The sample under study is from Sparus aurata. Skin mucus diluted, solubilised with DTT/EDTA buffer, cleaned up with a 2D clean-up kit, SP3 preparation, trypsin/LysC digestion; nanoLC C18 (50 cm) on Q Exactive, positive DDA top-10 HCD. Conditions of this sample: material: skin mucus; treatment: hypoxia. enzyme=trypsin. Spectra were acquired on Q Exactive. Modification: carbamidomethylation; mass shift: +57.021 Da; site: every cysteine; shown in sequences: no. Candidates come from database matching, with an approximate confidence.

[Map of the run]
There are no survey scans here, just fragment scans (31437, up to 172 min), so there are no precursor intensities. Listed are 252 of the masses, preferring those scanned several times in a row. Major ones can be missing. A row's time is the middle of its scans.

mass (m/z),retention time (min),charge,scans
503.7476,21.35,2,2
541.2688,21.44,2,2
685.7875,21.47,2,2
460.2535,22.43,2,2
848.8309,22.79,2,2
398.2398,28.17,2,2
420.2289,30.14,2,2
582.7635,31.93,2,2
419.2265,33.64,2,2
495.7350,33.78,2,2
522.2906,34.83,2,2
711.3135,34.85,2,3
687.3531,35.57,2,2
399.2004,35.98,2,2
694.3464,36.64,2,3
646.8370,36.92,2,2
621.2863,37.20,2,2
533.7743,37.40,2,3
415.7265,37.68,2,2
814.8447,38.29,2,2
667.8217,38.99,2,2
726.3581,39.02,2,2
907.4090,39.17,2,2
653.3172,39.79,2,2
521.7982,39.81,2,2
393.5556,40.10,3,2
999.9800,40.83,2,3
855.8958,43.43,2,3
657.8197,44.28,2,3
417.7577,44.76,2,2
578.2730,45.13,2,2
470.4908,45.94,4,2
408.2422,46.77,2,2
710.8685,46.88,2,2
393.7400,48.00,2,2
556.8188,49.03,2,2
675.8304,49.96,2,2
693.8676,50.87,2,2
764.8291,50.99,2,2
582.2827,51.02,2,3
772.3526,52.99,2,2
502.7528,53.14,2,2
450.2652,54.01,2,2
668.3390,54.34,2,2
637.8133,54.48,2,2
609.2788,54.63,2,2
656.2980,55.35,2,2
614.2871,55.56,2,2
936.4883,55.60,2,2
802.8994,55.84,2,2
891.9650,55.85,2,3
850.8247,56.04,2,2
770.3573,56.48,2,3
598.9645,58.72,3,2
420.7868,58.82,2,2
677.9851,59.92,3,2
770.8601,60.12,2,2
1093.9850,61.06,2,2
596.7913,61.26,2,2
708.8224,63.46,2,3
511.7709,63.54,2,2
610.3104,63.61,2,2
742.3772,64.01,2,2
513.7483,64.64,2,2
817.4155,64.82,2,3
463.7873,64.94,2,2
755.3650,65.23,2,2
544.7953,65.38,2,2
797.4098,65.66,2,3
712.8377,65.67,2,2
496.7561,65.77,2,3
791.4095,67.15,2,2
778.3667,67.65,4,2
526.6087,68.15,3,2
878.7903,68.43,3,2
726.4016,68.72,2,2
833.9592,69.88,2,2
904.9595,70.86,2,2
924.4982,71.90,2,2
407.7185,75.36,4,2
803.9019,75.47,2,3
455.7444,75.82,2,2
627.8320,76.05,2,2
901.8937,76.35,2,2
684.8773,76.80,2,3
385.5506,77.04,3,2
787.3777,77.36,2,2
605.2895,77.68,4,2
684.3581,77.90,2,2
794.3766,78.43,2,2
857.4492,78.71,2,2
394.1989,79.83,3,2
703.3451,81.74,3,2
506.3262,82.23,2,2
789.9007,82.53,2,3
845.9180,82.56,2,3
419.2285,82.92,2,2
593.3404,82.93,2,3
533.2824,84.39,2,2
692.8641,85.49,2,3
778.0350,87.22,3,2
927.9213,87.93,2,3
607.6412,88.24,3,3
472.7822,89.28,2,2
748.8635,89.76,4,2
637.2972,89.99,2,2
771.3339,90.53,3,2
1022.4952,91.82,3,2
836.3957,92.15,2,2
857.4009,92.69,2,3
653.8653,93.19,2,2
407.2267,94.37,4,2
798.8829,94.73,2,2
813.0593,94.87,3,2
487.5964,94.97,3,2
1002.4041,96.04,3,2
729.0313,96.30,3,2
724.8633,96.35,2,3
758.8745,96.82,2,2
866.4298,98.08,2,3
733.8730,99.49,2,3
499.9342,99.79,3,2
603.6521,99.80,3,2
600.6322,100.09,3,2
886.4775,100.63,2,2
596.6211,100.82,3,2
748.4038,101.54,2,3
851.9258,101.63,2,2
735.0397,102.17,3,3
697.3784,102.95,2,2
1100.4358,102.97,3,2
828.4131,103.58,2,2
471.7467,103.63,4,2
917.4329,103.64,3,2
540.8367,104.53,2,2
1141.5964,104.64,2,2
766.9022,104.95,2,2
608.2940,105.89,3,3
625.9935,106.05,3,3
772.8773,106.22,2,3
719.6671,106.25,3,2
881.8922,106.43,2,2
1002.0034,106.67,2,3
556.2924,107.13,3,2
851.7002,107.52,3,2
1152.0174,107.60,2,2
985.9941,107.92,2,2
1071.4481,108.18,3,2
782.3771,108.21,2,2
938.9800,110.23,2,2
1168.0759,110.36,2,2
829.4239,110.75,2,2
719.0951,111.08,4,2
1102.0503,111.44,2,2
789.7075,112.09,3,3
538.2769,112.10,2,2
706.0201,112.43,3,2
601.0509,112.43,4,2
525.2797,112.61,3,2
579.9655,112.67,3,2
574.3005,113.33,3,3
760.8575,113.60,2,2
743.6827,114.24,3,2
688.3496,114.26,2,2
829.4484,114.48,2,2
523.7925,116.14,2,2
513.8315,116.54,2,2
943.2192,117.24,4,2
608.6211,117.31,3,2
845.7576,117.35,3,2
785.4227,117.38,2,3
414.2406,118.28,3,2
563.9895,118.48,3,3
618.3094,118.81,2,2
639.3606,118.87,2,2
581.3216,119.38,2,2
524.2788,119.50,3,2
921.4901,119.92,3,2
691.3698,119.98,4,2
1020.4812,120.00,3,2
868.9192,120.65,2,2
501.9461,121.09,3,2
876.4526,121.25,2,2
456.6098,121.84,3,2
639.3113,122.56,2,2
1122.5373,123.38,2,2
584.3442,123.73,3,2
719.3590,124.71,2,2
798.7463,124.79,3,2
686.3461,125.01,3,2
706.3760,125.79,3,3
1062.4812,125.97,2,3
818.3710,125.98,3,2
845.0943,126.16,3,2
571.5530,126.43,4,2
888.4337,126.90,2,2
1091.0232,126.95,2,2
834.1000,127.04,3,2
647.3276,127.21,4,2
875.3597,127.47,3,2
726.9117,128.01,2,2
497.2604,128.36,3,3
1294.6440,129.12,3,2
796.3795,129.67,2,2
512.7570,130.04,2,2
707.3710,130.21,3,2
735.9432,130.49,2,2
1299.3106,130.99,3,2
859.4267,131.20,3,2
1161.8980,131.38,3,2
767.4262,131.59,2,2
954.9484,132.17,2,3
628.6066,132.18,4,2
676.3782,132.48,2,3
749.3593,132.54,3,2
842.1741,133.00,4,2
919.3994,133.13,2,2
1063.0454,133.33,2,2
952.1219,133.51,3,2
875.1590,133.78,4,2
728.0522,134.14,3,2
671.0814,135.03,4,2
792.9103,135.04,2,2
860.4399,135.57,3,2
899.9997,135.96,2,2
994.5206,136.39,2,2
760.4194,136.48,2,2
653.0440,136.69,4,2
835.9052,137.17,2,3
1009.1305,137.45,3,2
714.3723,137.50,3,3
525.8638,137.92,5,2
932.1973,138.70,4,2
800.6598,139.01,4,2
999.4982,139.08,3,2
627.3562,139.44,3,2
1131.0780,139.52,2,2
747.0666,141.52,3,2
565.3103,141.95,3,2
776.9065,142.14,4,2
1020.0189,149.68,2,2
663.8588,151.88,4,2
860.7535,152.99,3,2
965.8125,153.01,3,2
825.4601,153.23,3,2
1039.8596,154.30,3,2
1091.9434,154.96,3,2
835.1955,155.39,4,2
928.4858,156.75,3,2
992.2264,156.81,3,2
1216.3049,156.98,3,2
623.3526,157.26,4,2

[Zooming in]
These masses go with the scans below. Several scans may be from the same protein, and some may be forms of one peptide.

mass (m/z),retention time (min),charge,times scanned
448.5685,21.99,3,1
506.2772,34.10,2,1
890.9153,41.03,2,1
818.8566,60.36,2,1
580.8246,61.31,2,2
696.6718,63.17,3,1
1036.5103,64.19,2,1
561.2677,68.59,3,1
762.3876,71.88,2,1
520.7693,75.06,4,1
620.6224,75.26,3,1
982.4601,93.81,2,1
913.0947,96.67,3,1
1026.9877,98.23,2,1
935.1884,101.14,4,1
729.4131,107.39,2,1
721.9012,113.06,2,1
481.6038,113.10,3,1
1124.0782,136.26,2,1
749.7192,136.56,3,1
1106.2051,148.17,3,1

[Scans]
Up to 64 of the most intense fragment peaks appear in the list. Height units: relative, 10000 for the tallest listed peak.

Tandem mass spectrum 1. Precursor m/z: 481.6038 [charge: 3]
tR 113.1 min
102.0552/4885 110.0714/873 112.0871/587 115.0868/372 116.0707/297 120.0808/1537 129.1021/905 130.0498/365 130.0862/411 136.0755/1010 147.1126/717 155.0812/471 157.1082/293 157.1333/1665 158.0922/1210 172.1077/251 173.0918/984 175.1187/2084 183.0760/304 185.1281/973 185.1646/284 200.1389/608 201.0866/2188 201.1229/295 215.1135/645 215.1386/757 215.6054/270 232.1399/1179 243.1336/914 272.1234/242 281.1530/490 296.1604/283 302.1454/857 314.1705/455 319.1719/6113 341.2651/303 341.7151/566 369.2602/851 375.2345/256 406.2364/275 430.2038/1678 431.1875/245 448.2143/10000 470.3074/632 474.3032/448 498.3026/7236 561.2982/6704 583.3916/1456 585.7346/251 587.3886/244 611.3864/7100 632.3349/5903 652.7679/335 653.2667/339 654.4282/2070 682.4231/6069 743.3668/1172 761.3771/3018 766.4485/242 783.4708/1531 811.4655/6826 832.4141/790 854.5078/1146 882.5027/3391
Peak identities: 175.12 (y1+), 232.14 (y2+), 319.17 (y3+), 448.21 (y4+), 561.30 (y5+), 281.15 (y5++), 632.33 (y6+), 761.38 (y7+), 832.41 (y8+), 369.26 (b3+), 498.30 (b4+), 611.39 (b5+), 682.42 (b6+), 341.72 (b6++), 811.47 (b7+), 406.24 (b7++), 882.50 (b8+), 157.11 (y1-H2O+), 158.09 (y1-NH3+), 215.11 (y2-NH3+), 302.15 (y3-NH3+), 430.20 (y4-H2O+), 431.19 (y4-NH3+), 215.61 (y4-H2O++), 743.37 (y7-H2O+), 341.27 (a3+), 470.31 (a4+), 583.39 (a5+), 654.43 (a6+), 783.47 (a7+), 854.51 (a8+), 157.13 (internal LA-CO), 173.09 (internal AE-CO), 183.08 (internal AE-H2O), 185.13 (internal LA), 201.09 (internal AE), 215.14 (internal EL-CO), 243.13 (internal EL), 272.12 (internal AEA), 296.16 (internal ELA-H2O), 314.17 (internal ELA), 102.06 (E immonium), 112.09 (R-NH3 immonium)
Proposed peptide: RLVELAEALESGR
Probability: 99%

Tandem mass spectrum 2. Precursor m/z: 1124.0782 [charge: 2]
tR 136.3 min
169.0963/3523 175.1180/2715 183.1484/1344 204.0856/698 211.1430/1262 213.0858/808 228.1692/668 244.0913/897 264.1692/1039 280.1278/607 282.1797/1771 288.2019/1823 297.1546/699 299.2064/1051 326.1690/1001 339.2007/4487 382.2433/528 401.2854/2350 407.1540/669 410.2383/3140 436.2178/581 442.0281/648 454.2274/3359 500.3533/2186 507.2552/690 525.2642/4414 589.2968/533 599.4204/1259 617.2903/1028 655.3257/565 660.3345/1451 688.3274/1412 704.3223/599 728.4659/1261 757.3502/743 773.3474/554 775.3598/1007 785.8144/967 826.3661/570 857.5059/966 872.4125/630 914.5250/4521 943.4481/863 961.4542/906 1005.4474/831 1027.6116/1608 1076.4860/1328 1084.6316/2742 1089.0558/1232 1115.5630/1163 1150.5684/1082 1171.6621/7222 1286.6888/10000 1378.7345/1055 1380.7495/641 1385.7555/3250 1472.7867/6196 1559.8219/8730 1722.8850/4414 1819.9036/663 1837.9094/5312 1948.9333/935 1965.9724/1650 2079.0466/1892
Peak identities: 175.12 (y1+), 288.20 (y2+), 401.29 (y3+), 500.35 (y4+), 599.42 (y5+), 728.47 (y6+), 857.51 (y7+), 914.53 (y8+), 1027.61 (y9+), 1084.63 (y10+), 1171.66 (y11+), 1286.69 (y12+), 1385.76 (y13+), 1472.79 (y14+), 1559.82 (y15+), 1722.89 (y16+), 1837.91 (y17+), 1965.97 (y18+), 2079.05 (y19+), 169.10 (b2+), 282.18 (b3+), 410.24 (b4+), 525.26 (b5+), 688.33 (b6+), 775.36 (b7+), 961.45 (b9+), 1076.49 (b10+), 1819.90 (y17-H2O+), 1948.93 (y18-NH3+), 264.17 (b3-H2O+), 507.26 (b5-H2O+), 757.35 (b7-H2O+), 943.45 (b9-H2O+), 382.24 (a4+), 660.33 (a6+), 1115.56 (prec-NH3++), 183.15 (internal PL-CO), 211.14 (internal PL), 244.09 (internal QD), 339.20 (internal PLQ), 407.15 (internal QDY), 454.23 (internal PLQD), 617.29 (internal PLQDY), 704.32 (internal PLQDYS)
Proposed peptide: APLQDYSSVDSGLGEEVVILR
Probability: 99%

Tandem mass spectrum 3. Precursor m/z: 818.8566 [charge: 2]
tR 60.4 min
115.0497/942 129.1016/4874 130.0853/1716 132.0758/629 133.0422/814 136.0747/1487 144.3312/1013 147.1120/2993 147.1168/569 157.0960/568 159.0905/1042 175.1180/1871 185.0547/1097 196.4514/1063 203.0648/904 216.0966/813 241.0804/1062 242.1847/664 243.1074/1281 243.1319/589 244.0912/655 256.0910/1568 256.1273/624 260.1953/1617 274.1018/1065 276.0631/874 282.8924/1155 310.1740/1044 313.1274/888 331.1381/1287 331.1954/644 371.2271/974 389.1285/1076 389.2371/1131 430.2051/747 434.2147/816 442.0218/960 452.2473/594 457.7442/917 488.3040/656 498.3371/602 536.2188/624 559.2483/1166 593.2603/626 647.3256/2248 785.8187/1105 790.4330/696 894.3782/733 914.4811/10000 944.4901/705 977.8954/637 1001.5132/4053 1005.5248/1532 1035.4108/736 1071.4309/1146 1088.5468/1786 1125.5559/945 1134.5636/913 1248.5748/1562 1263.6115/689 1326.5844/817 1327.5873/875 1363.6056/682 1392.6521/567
Peak identities: 175.12 (y1+), 434.21 (y3+), 647.33 (y5+), 914.48 (y8+), 457.74 (y8++), 1001.51 (y9+), 1088.55 (y10+), 1248.57 (y11+), 1363.61 (y12+), 203.06 (b2+), 274.10 (b3+), 389.13 (b4+), 185.05 (b2-H2O+), 256.09 (b3-H2O+), 133.04 (C(cam) immonium)
Proposed peptide: DSADCSSPGINVCVR
Probability: 99%

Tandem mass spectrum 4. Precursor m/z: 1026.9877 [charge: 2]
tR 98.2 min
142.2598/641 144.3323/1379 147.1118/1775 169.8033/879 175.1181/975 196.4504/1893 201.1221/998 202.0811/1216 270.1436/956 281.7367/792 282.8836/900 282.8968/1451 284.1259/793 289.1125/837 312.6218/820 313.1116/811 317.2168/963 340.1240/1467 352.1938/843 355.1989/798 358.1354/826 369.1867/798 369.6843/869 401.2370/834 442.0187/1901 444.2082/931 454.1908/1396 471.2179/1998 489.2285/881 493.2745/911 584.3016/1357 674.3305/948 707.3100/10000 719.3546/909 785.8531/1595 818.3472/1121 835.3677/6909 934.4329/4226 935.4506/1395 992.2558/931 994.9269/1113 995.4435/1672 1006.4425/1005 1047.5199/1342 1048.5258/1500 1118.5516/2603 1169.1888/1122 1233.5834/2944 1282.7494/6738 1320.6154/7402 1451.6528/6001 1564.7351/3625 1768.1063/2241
Peak identities: 175.12 (y1+), 707.31 (y6+), 835.37 (y7+), 934.43 (y8+), 1047.52 (y9+), 1118.55 (y10+), 1233.58 (y11+), 1320.62 (y12+), 1451.65 (y13+), 1564.74 (y14+), 202.08 (b2+), 289.11 (b3+), 489.23 (b5+), 1006.44 (b10+), 818.35 (y7-NH3+), 358.14 (b4-H2O+), 471.22 (b5-H2O+), 584.30 (b6-H2O+), 201.12 (internal SL), 401.24 (internal SSLL), 1048.53 (y9+ M+1)
Proposed peptide: SNSSLLMSDALVQPSSTCR
Probability: 99%

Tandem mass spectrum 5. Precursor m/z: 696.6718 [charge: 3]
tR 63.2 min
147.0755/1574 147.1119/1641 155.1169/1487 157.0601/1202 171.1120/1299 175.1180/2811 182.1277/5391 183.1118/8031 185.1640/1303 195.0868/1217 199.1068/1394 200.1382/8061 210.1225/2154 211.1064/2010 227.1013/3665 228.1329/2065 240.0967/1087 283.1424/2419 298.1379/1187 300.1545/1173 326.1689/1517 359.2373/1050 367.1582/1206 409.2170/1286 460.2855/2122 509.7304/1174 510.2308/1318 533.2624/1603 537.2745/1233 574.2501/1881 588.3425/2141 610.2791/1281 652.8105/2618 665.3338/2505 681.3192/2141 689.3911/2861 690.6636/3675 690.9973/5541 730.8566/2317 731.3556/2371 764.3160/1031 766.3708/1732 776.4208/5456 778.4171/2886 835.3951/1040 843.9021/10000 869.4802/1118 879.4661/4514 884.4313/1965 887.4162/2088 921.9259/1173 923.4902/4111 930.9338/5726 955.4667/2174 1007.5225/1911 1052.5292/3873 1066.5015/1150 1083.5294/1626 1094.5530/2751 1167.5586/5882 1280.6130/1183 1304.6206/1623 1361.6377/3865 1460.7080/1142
Peak identities: 175.12 (y1+), 359.24 (y3+), 460.29 (y4+), 588.34 (y5+), 689.39 (y6+), 776.42 (y7+), 923.49 (y8+), 1052.53 (y9+), 1167.56 (y10+), 1304.62 (y11+), 652.81 (y11++), 1361.64 (y12+), 681.32 (y12++), 1460.71 (y13+), 730.86 (y13++), 843.90 (y15++), 887.42 (y16++), 930.93 (y17++), 228.13 (b2+), 921.93 (b17++), 835.40 (y15-NH3++), 210.12 (b2-H2O+), 211.11 (b2-NH3+), 298.14 (b3-NH3+), 610.28 (b6-H2O+), 766.37 (b8-H2O+), 509.73 (b10-H2O++), 574.25 (b11-H2O++), 200.14 (a2+), 690.66 (prec-H2O+++), 691.00 (prec-NH3+++), 195.09 (internal GH), 199.11 (internal PE-CO), 227.10 (internal PE), 326.17 (internal PEV), 510.23 (b10-H2O++ M+1), 731.36 (y13++ M+1)
Proposed peptide: QVSSPEVGHDEFSTQTLAR
Probability: 99%

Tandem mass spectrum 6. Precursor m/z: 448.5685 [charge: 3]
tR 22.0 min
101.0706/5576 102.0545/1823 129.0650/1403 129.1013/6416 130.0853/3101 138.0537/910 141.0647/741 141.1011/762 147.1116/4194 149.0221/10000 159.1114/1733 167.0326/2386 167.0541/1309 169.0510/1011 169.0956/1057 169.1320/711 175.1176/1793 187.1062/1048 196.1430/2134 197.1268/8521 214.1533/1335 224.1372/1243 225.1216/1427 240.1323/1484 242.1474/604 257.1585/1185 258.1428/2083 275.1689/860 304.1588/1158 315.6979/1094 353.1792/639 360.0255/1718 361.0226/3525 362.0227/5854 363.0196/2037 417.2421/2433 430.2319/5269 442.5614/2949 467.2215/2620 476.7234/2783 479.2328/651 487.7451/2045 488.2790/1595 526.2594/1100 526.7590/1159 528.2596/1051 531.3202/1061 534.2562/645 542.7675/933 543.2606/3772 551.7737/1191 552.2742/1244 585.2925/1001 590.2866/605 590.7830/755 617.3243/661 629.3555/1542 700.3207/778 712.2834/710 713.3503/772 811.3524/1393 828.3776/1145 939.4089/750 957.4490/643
Peak identities: 147.11 (y1+), 275.17 (y2+), 430.23 (y7++), 487.75 (y8++), 551.77 (y9++), 242.15 (b2+), 129.10 (y1-H2O+), 130.09 (y1-NH3+), 257.16 (y2-H2O+), 258.14 (y2-NH3+), 957.45 (y8-NH3+), 479.23 (y8-NH3++), 542.77 (y9-H2O++), 543.26 (y9-NH3++), 224.14 (b2-H2O+), 225.12 (b2-NH3+), 353.18 (b3-NH3+), 467.22 (b4-H2O+), 476.72 (b8-H2O++), 526.26 (b9-H2O++), 590.29 (b10-H2O++), 590.78 (b10-NH3++), 101.07 (a1+), 214.15 (a2+), 442.56 (prec-H2O+++), 102.05 (E immonium), 526.76 (b9-H2O++ M+1), 552.27 (y9++ M+1)
Proposed peptide: QLQDEREAVQK
Probability: 99%

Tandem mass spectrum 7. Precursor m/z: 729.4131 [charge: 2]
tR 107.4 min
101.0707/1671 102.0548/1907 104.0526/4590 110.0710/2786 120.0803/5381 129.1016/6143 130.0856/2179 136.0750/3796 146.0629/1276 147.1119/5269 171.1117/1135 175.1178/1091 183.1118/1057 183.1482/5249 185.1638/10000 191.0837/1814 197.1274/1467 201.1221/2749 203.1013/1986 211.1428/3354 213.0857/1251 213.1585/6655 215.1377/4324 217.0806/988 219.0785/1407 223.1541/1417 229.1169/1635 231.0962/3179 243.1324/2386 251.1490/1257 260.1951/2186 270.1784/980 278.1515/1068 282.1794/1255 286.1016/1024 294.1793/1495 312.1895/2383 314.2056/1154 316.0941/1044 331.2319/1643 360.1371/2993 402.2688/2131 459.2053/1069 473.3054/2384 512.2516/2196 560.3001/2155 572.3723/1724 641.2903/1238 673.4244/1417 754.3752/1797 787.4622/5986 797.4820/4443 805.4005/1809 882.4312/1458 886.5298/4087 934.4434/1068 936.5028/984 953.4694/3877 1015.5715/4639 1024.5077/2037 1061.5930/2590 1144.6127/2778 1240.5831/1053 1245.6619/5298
Peak identities: 147.11 (y1+), 260.20 (y2+), 331.23 (y3+), 402.27 (y4+), 473.31 (y5+), 572.37 (y6+), 673.42 (y7+), 787.46 (y8+), 886.53 (y9+), 1015.57 (y10+), 1144.61 (y11+), 1245.66 (y12+), 213.16 (b2+), 314.21 (b3+), 129.10 (y1-H2O+), 130.09 (y1-NH3+), 185.16 (a2+), 360.14 (internal TEE), 459.21 (internal TEEV), 102.05 (E immonium)
Proposed peptide: VLTEEVNTVAAALK
Probability: 99%
Apparently also in the isolation window: MSDTAAQLESFMK (2+), giving 219.08 (b2+), 278.15 (y2+), 512.25 (y4+), 641.29 (y5+), 754.38 (y6+), 882.43 (y7+), 953.47 (y8+), 1024.51 (y9+), 1240.58 (y11+)

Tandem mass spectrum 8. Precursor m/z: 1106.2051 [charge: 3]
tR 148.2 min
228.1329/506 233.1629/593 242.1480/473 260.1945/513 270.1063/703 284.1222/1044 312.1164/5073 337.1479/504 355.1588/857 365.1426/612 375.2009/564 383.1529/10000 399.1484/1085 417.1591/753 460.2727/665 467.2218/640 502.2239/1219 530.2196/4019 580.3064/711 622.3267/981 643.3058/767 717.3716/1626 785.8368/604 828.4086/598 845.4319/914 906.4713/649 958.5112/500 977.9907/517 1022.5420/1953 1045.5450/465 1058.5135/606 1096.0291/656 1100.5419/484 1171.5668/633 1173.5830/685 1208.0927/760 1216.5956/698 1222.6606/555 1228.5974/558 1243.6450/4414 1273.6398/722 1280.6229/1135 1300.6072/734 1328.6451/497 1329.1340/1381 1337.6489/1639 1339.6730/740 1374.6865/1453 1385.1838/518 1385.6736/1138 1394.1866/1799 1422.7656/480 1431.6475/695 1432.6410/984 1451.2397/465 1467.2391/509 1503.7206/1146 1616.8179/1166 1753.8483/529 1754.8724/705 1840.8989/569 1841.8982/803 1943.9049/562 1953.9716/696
Peak identities: 260.19 (y2+), 460.27 (y4+), 717.37 (y7+), 845.43 (y8+), 958.51 (y9+), 1045.55 (y10+), 1243.65 (y12+), 622.33 (y12++), 1374.69 (y13+), 1503.72 (y14+), 1616.82 (y15+), 1753.85 (y16+), 1840.90 (y17+), 1953.97 (y18+), 1280.62 (y23++), 1337.65 (y24++), 1394.19 (y25++), 312.12 (b3+), 383.15 (b4+), 530.22 (b5+), 643.31 (b6+), 1300.61 (b23++), 1329.13 (b24++), 828.41 (y8-NH3+), 1228.60 (y22-NH3++), 1328.65 (y24-H2O++), 1385.18 (y25-H2O++), 1385.67 (y25-NH3++), 365.14 (b4-H2O+), 284.12 (a3+), 355.16 (a4+), 502.22 (a5+), 228.13 (internal LN), 242.15 (internal LQ), 375.20 (internal FLN), 467.22 (internal SHIE), 1841.90 (y17+ M+1)
Proposed peptide: [Gln->pyro-Glu]-QAEAFLNSQEYVLSHIEMPTSLQGAEEAIK
Probability: 99%

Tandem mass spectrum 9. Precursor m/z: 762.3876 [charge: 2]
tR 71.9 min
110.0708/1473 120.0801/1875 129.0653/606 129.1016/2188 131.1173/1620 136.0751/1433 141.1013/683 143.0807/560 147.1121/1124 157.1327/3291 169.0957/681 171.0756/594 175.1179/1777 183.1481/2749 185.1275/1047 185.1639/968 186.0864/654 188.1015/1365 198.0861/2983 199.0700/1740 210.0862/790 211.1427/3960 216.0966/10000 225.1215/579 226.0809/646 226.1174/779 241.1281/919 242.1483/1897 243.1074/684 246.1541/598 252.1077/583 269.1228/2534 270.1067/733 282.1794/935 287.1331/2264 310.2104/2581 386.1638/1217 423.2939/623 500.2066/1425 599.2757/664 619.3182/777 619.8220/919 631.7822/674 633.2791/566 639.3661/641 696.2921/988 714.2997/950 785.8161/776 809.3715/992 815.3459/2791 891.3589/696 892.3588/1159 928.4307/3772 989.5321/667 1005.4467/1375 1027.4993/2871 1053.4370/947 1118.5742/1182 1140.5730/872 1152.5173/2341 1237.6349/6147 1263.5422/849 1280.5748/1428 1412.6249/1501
Peak identities: 386.16 (y3+), 500.21 (y4+), 599.28 (y5+), 714.30 (y6+), 815.35 (y7+), 928.43 (y8+), 1027.50 (y9+), 1140.57 (y10+), 1237.63 (y11+), 619.32 (y11++), 216.10 (b2+), 287.13 (b3+), 696.29 (y6-H2O+), 198.09 (b2-H2O+), 199.07 (b2-NH3+), 269.12 (b3-H2O+), 270.11 (b3-NH3+), 188.10 (a2+), 141.10 (internal AP-CO), 169.10 (internal AP), 183.15 (internal PL-CO), 211.14 (internal PL), 252.11 (internal NH), 282.18 (internal APL), 310.21 (internal PLV), 423.29 (internal PLVI), 639.37 (internal PLVITD), 110.07 (H immonium), 619.82 (y11++ M+1)
Proposed peptide: NTAPLVITDVNHET
Probability: 99%

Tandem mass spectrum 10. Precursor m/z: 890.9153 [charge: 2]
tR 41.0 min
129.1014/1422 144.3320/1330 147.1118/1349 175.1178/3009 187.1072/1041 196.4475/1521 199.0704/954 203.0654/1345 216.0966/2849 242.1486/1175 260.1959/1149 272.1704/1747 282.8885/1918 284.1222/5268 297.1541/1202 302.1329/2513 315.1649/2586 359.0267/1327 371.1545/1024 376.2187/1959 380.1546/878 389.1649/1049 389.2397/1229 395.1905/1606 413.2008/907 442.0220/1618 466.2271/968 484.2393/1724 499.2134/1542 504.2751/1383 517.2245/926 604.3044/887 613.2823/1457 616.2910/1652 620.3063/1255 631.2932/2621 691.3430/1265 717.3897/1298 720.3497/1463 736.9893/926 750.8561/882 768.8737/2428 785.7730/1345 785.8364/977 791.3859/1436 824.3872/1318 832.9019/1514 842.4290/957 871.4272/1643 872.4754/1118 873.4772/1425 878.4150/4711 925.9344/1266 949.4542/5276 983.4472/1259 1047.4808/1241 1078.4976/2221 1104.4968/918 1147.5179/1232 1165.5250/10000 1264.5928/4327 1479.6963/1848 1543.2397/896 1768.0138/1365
Peak identities: 147.11 (y1+), 376.22 (y4+), 504.28 (y6+), 720.35 (y8+), 791.39 (y9+), 878.42 (y10+), 949.45 (y11+), 1078.50 (y12+), 1165.53 (y13+), 1264.59 (y14+), 1479.70 (y16+), 203.07 (b2+), 302.13 (b3+), 389.16 (b4+), 517.22 (b5+), 616.29 (b6+), 129.10 (y1-H2O+), 466.23 (y11-H2O++), 1147.52 (y13-H2O+), 824.39 (y18-H2O++), 284.12 (b3-H2O+), 371.15 (b4-H2O+), 499.21 (b5-H2O+), 187.11 (internal SV), 216.10 (internal SQ), 297.15 (internal VSQ-H2O), 315.16 (internal VSQ)
Proposed peptide: DSVSQVSEASASEGASAAK
Probability: 99%

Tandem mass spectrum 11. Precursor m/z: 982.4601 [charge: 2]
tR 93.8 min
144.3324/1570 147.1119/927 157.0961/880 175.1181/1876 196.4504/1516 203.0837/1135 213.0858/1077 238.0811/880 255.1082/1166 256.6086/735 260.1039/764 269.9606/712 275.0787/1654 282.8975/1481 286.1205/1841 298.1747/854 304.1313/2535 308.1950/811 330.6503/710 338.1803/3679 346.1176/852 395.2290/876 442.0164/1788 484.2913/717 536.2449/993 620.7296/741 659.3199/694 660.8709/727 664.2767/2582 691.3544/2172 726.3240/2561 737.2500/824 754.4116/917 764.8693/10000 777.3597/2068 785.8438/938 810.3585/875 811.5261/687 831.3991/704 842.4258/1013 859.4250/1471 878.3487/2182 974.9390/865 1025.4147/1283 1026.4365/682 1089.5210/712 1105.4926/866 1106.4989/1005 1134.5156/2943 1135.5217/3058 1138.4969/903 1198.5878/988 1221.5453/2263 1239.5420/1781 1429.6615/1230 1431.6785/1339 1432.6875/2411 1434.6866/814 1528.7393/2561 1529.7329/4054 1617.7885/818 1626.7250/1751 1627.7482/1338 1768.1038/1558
Peak identities: 175.12 (y1+), 691.35 (y7+), 1134.52 (y12+), 1221.55 (y13+), 1431.68 (y15+), 1528.74 (y16+), 764.87 (y16++), 203.08 (b2+), 304.13 (b3+), 286.12 (b3-H2O+), 298.17 (internal PIS), 308.20 (internal PPI), 395.23 (internal PPIS), 1135.52 (y12+ M+1), 1432.69 (y15+ M+1), 1529.73 (y16+ M+1)
Proposed peptide: AMTMPPISPSSGDAGGVTMR isolated at M+1
Probability: 90%

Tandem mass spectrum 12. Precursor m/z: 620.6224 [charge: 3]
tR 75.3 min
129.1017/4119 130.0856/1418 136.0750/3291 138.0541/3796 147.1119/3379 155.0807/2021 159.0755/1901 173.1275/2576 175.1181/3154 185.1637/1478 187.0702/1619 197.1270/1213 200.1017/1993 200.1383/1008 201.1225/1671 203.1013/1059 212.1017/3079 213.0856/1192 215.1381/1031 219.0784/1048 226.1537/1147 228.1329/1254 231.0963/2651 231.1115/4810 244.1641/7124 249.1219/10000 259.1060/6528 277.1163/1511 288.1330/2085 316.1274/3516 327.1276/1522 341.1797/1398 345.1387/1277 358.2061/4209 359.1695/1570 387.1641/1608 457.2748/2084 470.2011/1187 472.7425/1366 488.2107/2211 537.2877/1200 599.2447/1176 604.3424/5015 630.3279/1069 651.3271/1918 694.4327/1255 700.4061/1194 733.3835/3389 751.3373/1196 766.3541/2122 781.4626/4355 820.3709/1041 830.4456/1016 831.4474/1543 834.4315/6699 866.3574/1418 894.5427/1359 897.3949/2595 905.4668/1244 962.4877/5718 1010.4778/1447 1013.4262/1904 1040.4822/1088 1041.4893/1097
Peak identities: 175.12 (y1+), 537.29 (y5+), 651.33 (y6+), 766.35 (y7+), 897.39 (y8+), 1010.48 (y9+), 219.08 (b2+), 155.08 (b2-CH4SO+), 212.10 (b3-CH4SO+), 136.08 (Y immonium)
Proposed peptide: AM[Oxidation]GPNYSIIMDNGPAHR
Probability: 90%

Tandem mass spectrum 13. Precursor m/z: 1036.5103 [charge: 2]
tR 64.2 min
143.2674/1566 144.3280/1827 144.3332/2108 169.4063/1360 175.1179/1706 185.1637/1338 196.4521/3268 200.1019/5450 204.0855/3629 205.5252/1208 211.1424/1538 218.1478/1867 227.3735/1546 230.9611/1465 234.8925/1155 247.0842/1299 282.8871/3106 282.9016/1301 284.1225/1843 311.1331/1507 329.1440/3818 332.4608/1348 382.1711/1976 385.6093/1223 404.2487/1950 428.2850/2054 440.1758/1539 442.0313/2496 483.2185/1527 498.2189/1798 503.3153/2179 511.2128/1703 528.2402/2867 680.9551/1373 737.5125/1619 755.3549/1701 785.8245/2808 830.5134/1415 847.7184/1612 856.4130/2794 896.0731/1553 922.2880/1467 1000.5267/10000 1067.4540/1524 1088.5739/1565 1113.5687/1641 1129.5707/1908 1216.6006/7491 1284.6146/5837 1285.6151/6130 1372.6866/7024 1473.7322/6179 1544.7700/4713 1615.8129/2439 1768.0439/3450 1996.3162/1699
Peak identities: 404.25 (y4+), 503.32 (y5+), 1000.53 (y10+), 1129.57 (y11+), 1216.60 (y12+), 1372.69 (y14+), 1473.73 (y15+), 1544.77 (y16+), 1615.81 (y17+), 200.10 (b2+), 329.14 (b3+), 528.24 (b5+), 856.41 (b9+), 311.13 (b3-H2O+), 440.18 (b4-NH3+), 511.21 (b5-NH3+), 284.12 (internal PAD), 498.22 (internal PADVD)
Proposed peptide: AQEQAATGVSEPADVDVSAVK
Probability: 99%

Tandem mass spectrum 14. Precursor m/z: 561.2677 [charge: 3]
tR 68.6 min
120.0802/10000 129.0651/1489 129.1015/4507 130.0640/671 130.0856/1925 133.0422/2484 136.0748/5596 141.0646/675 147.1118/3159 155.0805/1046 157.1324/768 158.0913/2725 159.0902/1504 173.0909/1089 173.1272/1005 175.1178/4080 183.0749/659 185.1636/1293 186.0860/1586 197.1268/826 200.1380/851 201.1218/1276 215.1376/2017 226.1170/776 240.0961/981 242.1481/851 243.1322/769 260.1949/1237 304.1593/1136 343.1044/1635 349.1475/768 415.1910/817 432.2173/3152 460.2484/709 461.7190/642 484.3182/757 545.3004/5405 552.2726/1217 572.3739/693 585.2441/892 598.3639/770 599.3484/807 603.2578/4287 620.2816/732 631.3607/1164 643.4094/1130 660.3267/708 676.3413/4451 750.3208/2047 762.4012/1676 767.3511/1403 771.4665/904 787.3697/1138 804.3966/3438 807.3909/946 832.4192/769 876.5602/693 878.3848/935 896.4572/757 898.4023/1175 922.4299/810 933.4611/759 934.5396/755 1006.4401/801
Peak identities: 175.12 (y1+), 304.16 (y2+), 432.22 (y3+), 545.30 (y4+), 676.34 (y5+), 804.40 (y6+), 603.26 (b5+), 750.32 (b6+), 878.38 (b7+), 1006.44 (b8+), 158.09 (y1-NH3+), 415.19 (y3-NH3+), 787.37 (y6-NH3+), 585.24 (b5-H2O+), 242.15 (internal IQ), 120.08 (F immonium)
Proposed peptide: KTEEDFQQMIQER
Probability: 99%

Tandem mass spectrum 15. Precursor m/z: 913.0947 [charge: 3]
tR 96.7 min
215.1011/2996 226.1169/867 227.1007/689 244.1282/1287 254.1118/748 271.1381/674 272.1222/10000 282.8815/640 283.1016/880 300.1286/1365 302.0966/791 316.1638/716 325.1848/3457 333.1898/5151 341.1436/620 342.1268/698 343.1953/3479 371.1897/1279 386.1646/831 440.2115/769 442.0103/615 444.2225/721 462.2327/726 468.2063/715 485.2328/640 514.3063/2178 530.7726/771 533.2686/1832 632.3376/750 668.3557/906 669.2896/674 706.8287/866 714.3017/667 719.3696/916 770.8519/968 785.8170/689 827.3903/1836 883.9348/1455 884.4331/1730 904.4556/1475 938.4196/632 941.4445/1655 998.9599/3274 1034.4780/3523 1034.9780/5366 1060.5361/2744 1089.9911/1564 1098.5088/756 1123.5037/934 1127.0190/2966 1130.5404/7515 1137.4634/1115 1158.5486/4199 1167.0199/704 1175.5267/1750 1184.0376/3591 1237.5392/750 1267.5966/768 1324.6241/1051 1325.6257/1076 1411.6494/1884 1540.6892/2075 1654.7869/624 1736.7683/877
Peak identities: 333.19 (y2+), 462.23 (y3+), 533.27 (y4+), 632.34 (y5+), 719.37 (y6+), 904.46 (y8+), 1130.54 (y10+), 1267.60 (y11+), 1324.62 (y12+), 1411.65 (y13+), 1540.69 (y14+), 770.85 (y14++), 827.39 (y15++), 883.93 (y16++), 941.44 (y17++), 998.96 (y18++), 1034.48 (y19++), 1098.51 (y20++), 1127.02 (y21++), 1184.04 (y22++), 215.10 (b2+), 272.12 (b3+), 371.19 (b4+), 485.23 (b5+), 316.16 (y2-NH3+), 444.22 (y3-H2O+), 1089.99 (y20-NH3++), 1175.53 (y22-NH3++), 254.11 (b3-H2O+), 468.21 (b5-NH3+), 244.13 (a3+), 343.20 (a4+), 227.10 (internal PE), 271.14 (internal GVN), 300.13 (internal NGQ), 302.10 (internal ADD), 341.14 (internal PEN), 386.16 (internal DGVN), 884.43 (y16++ M+1), 1034.98 (y19++ M+1), 1325.63 (y12+ M+1)
Proposed peptide: VDGVNGQADDLIESGHPENASVAEWK
Probability: 99%

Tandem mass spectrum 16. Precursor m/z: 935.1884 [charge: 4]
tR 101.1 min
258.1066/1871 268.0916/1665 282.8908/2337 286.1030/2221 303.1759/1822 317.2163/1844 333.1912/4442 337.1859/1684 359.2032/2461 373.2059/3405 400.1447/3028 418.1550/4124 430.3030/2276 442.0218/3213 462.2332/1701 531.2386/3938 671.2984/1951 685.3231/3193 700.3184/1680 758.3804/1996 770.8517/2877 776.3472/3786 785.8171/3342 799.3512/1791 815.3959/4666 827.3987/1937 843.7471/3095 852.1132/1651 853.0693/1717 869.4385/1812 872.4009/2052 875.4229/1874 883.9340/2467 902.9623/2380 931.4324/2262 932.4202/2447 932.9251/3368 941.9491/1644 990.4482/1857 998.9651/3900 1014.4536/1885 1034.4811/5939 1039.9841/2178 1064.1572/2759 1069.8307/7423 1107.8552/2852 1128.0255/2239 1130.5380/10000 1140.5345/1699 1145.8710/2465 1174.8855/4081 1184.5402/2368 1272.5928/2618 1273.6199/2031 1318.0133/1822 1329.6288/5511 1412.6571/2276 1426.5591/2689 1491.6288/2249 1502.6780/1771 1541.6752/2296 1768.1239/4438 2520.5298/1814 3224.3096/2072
Against scan 15, this peptide measures about 1000.46 Da heavier. Shared peaks include that scan's y2+, y3+, y10+, y14++, y15++, y16++, y18++ and y19++.
Peak identities: 333.19 (y2+), 462.23 (y3+), 1130.54 (y10+), 770.85 (y14++), 827.40 (y15++), 883.93 (y16++), 998.97 (y18++), 1034.48 (y19++), 1069.83 (y30+++), 418.16 (b4+), 531.24 (b5+), 875.42 (y16-NH3++), 990.45 (y18-NH3++), 286.10 (b3-H2O+), 400.14 (b4-H2O+)
Proposed peptide: DTSNIGQERVDGVNGQADDLIESGHPENASVAEWK
Probability: 90%

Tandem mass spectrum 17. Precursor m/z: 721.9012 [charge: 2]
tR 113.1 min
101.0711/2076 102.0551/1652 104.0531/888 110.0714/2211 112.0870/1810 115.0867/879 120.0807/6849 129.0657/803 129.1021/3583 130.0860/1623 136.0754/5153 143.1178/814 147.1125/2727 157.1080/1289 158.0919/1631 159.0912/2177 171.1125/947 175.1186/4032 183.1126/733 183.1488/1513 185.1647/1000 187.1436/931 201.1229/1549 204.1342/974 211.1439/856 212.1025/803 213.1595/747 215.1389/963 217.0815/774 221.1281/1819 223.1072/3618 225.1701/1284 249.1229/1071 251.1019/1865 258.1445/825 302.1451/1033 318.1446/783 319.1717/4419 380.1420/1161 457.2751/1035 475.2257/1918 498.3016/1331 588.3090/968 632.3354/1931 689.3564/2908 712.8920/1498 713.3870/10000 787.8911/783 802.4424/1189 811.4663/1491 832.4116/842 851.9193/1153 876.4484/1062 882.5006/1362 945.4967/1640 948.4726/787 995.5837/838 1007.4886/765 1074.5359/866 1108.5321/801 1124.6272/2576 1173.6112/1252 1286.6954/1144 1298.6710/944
Same neutral mass as scan 1, in a different charge state and at about the same time. Shared peaks include that scan's b4+, b7+, b8+, y1+, y3+, y6+ and y8+.
Peak identities: 175.12 (y1+), 319.17 (y3+), 632.34 (y6+), 832.41 (y8+), 945.50 (y9+), 1074.54 (y10+), 1173.61 (y11+), 1286.70 (y12+), 498.30 (b4+), 811.47 (b7+), 882.50 (b8+), 995.58 (b9+), 1124.63 (b10+), 157.11 (y1-H2O+), 158.09 (y1-NH3+), 302.15 (y3-NH3+), 712.89 (prec-H2O++), 713.39 (prec-NH3++), 102.06 (E immonium), 112.09 (R-NH3 immonium)
Proposed peptide: RLVELAEALESGR
Probability: 99%

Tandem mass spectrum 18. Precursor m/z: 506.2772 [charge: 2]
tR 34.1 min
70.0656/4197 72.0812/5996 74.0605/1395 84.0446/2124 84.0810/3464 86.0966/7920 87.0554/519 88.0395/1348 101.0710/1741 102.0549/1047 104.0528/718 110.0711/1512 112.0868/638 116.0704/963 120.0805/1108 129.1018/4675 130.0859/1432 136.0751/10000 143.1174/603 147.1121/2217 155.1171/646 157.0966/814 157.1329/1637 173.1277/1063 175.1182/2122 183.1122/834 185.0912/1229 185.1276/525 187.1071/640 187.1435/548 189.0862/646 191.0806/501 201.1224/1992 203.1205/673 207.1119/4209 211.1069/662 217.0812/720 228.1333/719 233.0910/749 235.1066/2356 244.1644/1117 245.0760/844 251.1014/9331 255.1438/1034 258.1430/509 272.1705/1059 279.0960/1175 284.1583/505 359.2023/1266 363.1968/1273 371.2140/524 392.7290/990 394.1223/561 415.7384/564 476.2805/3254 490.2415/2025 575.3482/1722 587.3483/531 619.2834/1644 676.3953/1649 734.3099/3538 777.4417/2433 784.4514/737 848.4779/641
Peak identities: 175.12 (y1+), 363.20 (y3+), 476.28 (y4+), 575.35 (y5+), 676.40 (y6+), 777.44 (y7+), 848.48 (y8+), 235.11 (b2+), 415.74 (y8-H2O++), 207.11 (a2+), 72.08 (V immonium), 74.06 (T immonium), 86.10 (L/I immonium), 112.09 (R-NH3 immonium), 136.08 (Y immonium)
Proposed peptide: YATTVITSR
Probability: 99%
Apparently also in the isolation window: DYDEMSPR (2+), giving 272.17 (y2+), 279.10 (b2+), 359.20 (y3+), 394.12 (b3+), 490.24 (y4+), 619.28 (y5+), 734.31 (y6+)

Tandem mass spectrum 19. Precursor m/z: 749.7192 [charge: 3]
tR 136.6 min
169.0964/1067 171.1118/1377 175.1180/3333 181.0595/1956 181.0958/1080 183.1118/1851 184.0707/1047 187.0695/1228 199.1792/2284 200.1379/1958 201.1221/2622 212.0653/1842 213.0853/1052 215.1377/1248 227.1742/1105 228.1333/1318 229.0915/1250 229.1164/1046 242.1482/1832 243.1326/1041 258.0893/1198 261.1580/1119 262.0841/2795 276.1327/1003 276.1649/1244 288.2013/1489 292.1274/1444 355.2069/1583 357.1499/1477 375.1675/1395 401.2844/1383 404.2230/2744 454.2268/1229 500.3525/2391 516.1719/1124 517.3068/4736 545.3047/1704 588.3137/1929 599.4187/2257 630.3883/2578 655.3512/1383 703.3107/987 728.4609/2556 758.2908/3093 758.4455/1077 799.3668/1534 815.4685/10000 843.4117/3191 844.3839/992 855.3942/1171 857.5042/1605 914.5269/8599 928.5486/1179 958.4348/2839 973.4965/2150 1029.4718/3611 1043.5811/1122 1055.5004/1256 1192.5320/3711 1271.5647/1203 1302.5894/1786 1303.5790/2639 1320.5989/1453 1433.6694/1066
Same neutral mass as scan 2, in a different charge state and at about the same time. Recurring here: scan 2's y1+, y2+, y3+, y4+, y5+, y6+, y7+ and y8+.
Peak identities: 175.12 (y1+), 288.20 (y2+), 401.28 (y3+), 500.35 (y4+), 599.42 (y5+), 728.46 (y6+), 857.50 (y7+), 914.53 (y8+), 169.10 (b2+), 844.38 (b8-H2O+)
Proposed peptide: APLQDYSSVDSGLGEEVVILR
Probability: 90%
Apparently also in the isolation window: NNQFQALIQYADGMTAQHAK (3+), giving 229.09 (b2+), 355.21 (y3+), 357.15 (b3+), 655.35 (y6+), 703.31 (b6+), 843.41 (y8+), 958.43 (y9+), 1029.47 (y10+), 1192.53 (y11+), 1320.60 (y12+), 1433.67 (y13+)

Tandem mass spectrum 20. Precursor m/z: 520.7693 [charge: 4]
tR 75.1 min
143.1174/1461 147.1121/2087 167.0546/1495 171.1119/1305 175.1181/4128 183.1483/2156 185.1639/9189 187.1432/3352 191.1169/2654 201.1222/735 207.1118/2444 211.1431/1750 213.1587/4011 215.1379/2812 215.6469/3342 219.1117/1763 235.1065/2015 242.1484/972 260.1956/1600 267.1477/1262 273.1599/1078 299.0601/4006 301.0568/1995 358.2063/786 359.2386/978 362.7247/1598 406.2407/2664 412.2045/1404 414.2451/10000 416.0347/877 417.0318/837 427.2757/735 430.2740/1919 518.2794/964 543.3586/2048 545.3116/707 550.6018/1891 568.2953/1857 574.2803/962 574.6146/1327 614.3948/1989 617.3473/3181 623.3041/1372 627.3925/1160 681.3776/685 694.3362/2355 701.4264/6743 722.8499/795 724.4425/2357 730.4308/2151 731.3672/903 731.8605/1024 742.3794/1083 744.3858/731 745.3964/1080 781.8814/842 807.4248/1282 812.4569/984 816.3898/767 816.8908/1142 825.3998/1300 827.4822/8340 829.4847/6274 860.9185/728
Peak identities: 175.12 (y1+), 215.65 (y3++), 545.31 (y4+), 273.16 (y4++), 412.20 (y6++), 781.88 (y13++), 825.40 (y14++), 550.60 (y14+++), 860.92 (y15++), 574.28 (y15+++), 623.30 (y16+++), 213.16 (b2+), 694.34 (y11-NH3++), 722.85 (y12-NH3++), 816.39 (y14-H2O++), 185.16 (a2+), 574.61 (y15+++ M+1), 816.89 (y14-H2O++ M+1)
Proposed peptide: LVFASTGPVNRDYDDVRR
Probability: 99%

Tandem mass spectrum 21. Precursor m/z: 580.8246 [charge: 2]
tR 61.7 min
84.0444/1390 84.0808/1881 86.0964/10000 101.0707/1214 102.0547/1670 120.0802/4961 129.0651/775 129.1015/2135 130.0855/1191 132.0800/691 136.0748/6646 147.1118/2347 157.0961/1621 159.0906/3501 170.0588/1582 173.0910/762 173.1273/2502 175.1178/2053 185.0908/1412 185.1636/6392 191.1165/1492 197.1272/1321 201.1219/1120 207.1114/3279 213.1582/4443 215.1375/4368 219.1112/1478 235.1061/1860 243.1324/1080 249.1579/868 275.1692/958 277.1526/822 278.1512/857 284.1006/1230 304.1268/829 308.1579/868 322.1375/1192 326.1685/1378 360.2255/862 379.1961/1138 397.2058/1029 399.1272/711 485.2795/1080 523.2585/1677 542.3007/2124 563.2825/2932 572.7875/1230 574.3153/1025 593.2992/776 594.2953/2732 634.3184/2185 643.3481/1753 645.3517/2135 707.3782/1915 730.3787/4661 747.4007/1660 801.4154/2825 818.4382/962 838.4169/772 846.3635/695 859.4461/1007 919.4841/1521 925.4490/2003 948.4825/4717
Peak identities: 175.12 (y1+), 485.28 (y4+), 542.30 (y5+), 643.35 (y6+), 730.38 (y7+), 801.42 (y8+), 948.48 (y9+), 213.16 (b2+), 360.23 (b3+), 185.16 (a2+), 86.10 (L/I immonium), 120.08 (F immonium)
Proposed peptide: LVFASTGPVNR
Probability: 99%
Apparently also in the isolation window: WNDVAGLEGAK (2+), giving 147.11 (y1+), 275.17 (y3+), 574.32 (y6+), 645.35 (y7+), 859.45 (y9+)

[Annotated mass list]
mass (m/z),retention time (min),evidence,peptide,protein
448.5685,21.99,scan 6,QLQDEREAVQK,SPTBN2
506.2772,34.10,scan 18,YATTVITSR,itih3b.2
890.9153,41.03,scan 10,DSVSQVSEASASEGASAAK,mrpl9
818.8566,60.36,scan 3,DSADCSSPGINVCVR,c7a
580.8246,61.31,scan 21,LVFASTGPVNR,Zgc:152830 (A0A671U9K6)
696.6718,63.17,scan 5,QVSSPEVGHDEFSTQTLAR,SPTBN2
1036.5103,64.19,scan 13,AQEQAATGVSEPADVDVSAVK,mrpl9
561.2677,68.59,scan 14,KTEEDFQQMIQER,E3 ubiquitin-protein ligase TRIM39-like (A0A671VTT3)
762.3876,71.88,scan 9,NTAPLVITDVNHET,E3 ubiquitin-protein ligase TRIM39-like (A0A671VTT3)
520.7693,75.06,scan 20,LVFASTGPVNRDYDDVRR,Zgc:152830 (A0A671U9K6)
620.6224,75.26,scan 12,AM[Oxidation]GPNYSIIMDNGPAHR,Zgc:152830 (A0A671U9K6)
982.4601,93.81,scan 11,AMTMPPISPSSGDAGGVTMR isolated at M+1,SPTBN2
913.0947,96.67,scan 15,VDGVNGQADDLIESGHPENASVAEWK,SPTBN2
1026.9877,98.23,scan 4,SNSSLLMSDALVQPSSTCR,ARIH2
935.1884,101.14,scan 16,DTSNIGQERVDGVNGQADDLIESGHPENASVAEWK,SPTBN2
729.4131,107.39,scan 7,VLTEEVNTVAAALK,ARIH2
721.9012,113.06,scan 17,RLVELAEALESGR,Zgc:152830 (A0A671U9K6)
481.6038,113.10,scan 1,RLVELAEALESGR,Zgc:152830 (A0A671U9K6)
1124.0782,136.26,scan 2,APLQDYSSVDSGLGEEVVILR,Zgc:152830 (A0A671U9K6)
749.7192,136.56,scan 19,APLQDYSSVDSGLGEEVVILR,Zgc:152830 (A0A671U9K6)
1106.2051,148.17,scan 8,[Gln->pyro-Glu]-QAEAFLNSQEYVLSHIEMPTSLQGAEEAIK,SPTBN2

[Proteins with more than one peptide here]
- Scans 1, 2, 12, 17, 19, 20 and 21: 5 peptides of Zgc:152830 (zgc:152830, A0A671U9K6). These scans cover residues 41-61, 70-87, 165-177 and 386-402 of its 517 residues.
- Scans 4 and 7: 2 peptides of RBR-type E3 ubiquitin transferase (ARIH2, A0A671YYI2). These scans cover residues 76-89 and 115-133 of its 511 residues.
- Scans 5, 6, 8, 11, 15 and 16: 6 peptides of Spectrin beta chain (SPTBN2, A0A671YL93). These scans cover residues 33-43, 752-770, 1166-1195, 1731-1765 and 2321-2340 of its 2360 residues.
- Scans 9 and 14: 2 peptides of E3 ubiquitin-protein ligase TRIM39-like (LOC115589113, A0A671VTT3). These scans cover residues 201-213 and 533-546 of its 546 residues.
- Scans 10 and 13: 2 peptides of Large ribosomal subunit protein bL9m (mrpl9, A0A671W1T4). These scans cover residues 233-253 and 443-461 of its 484 residues.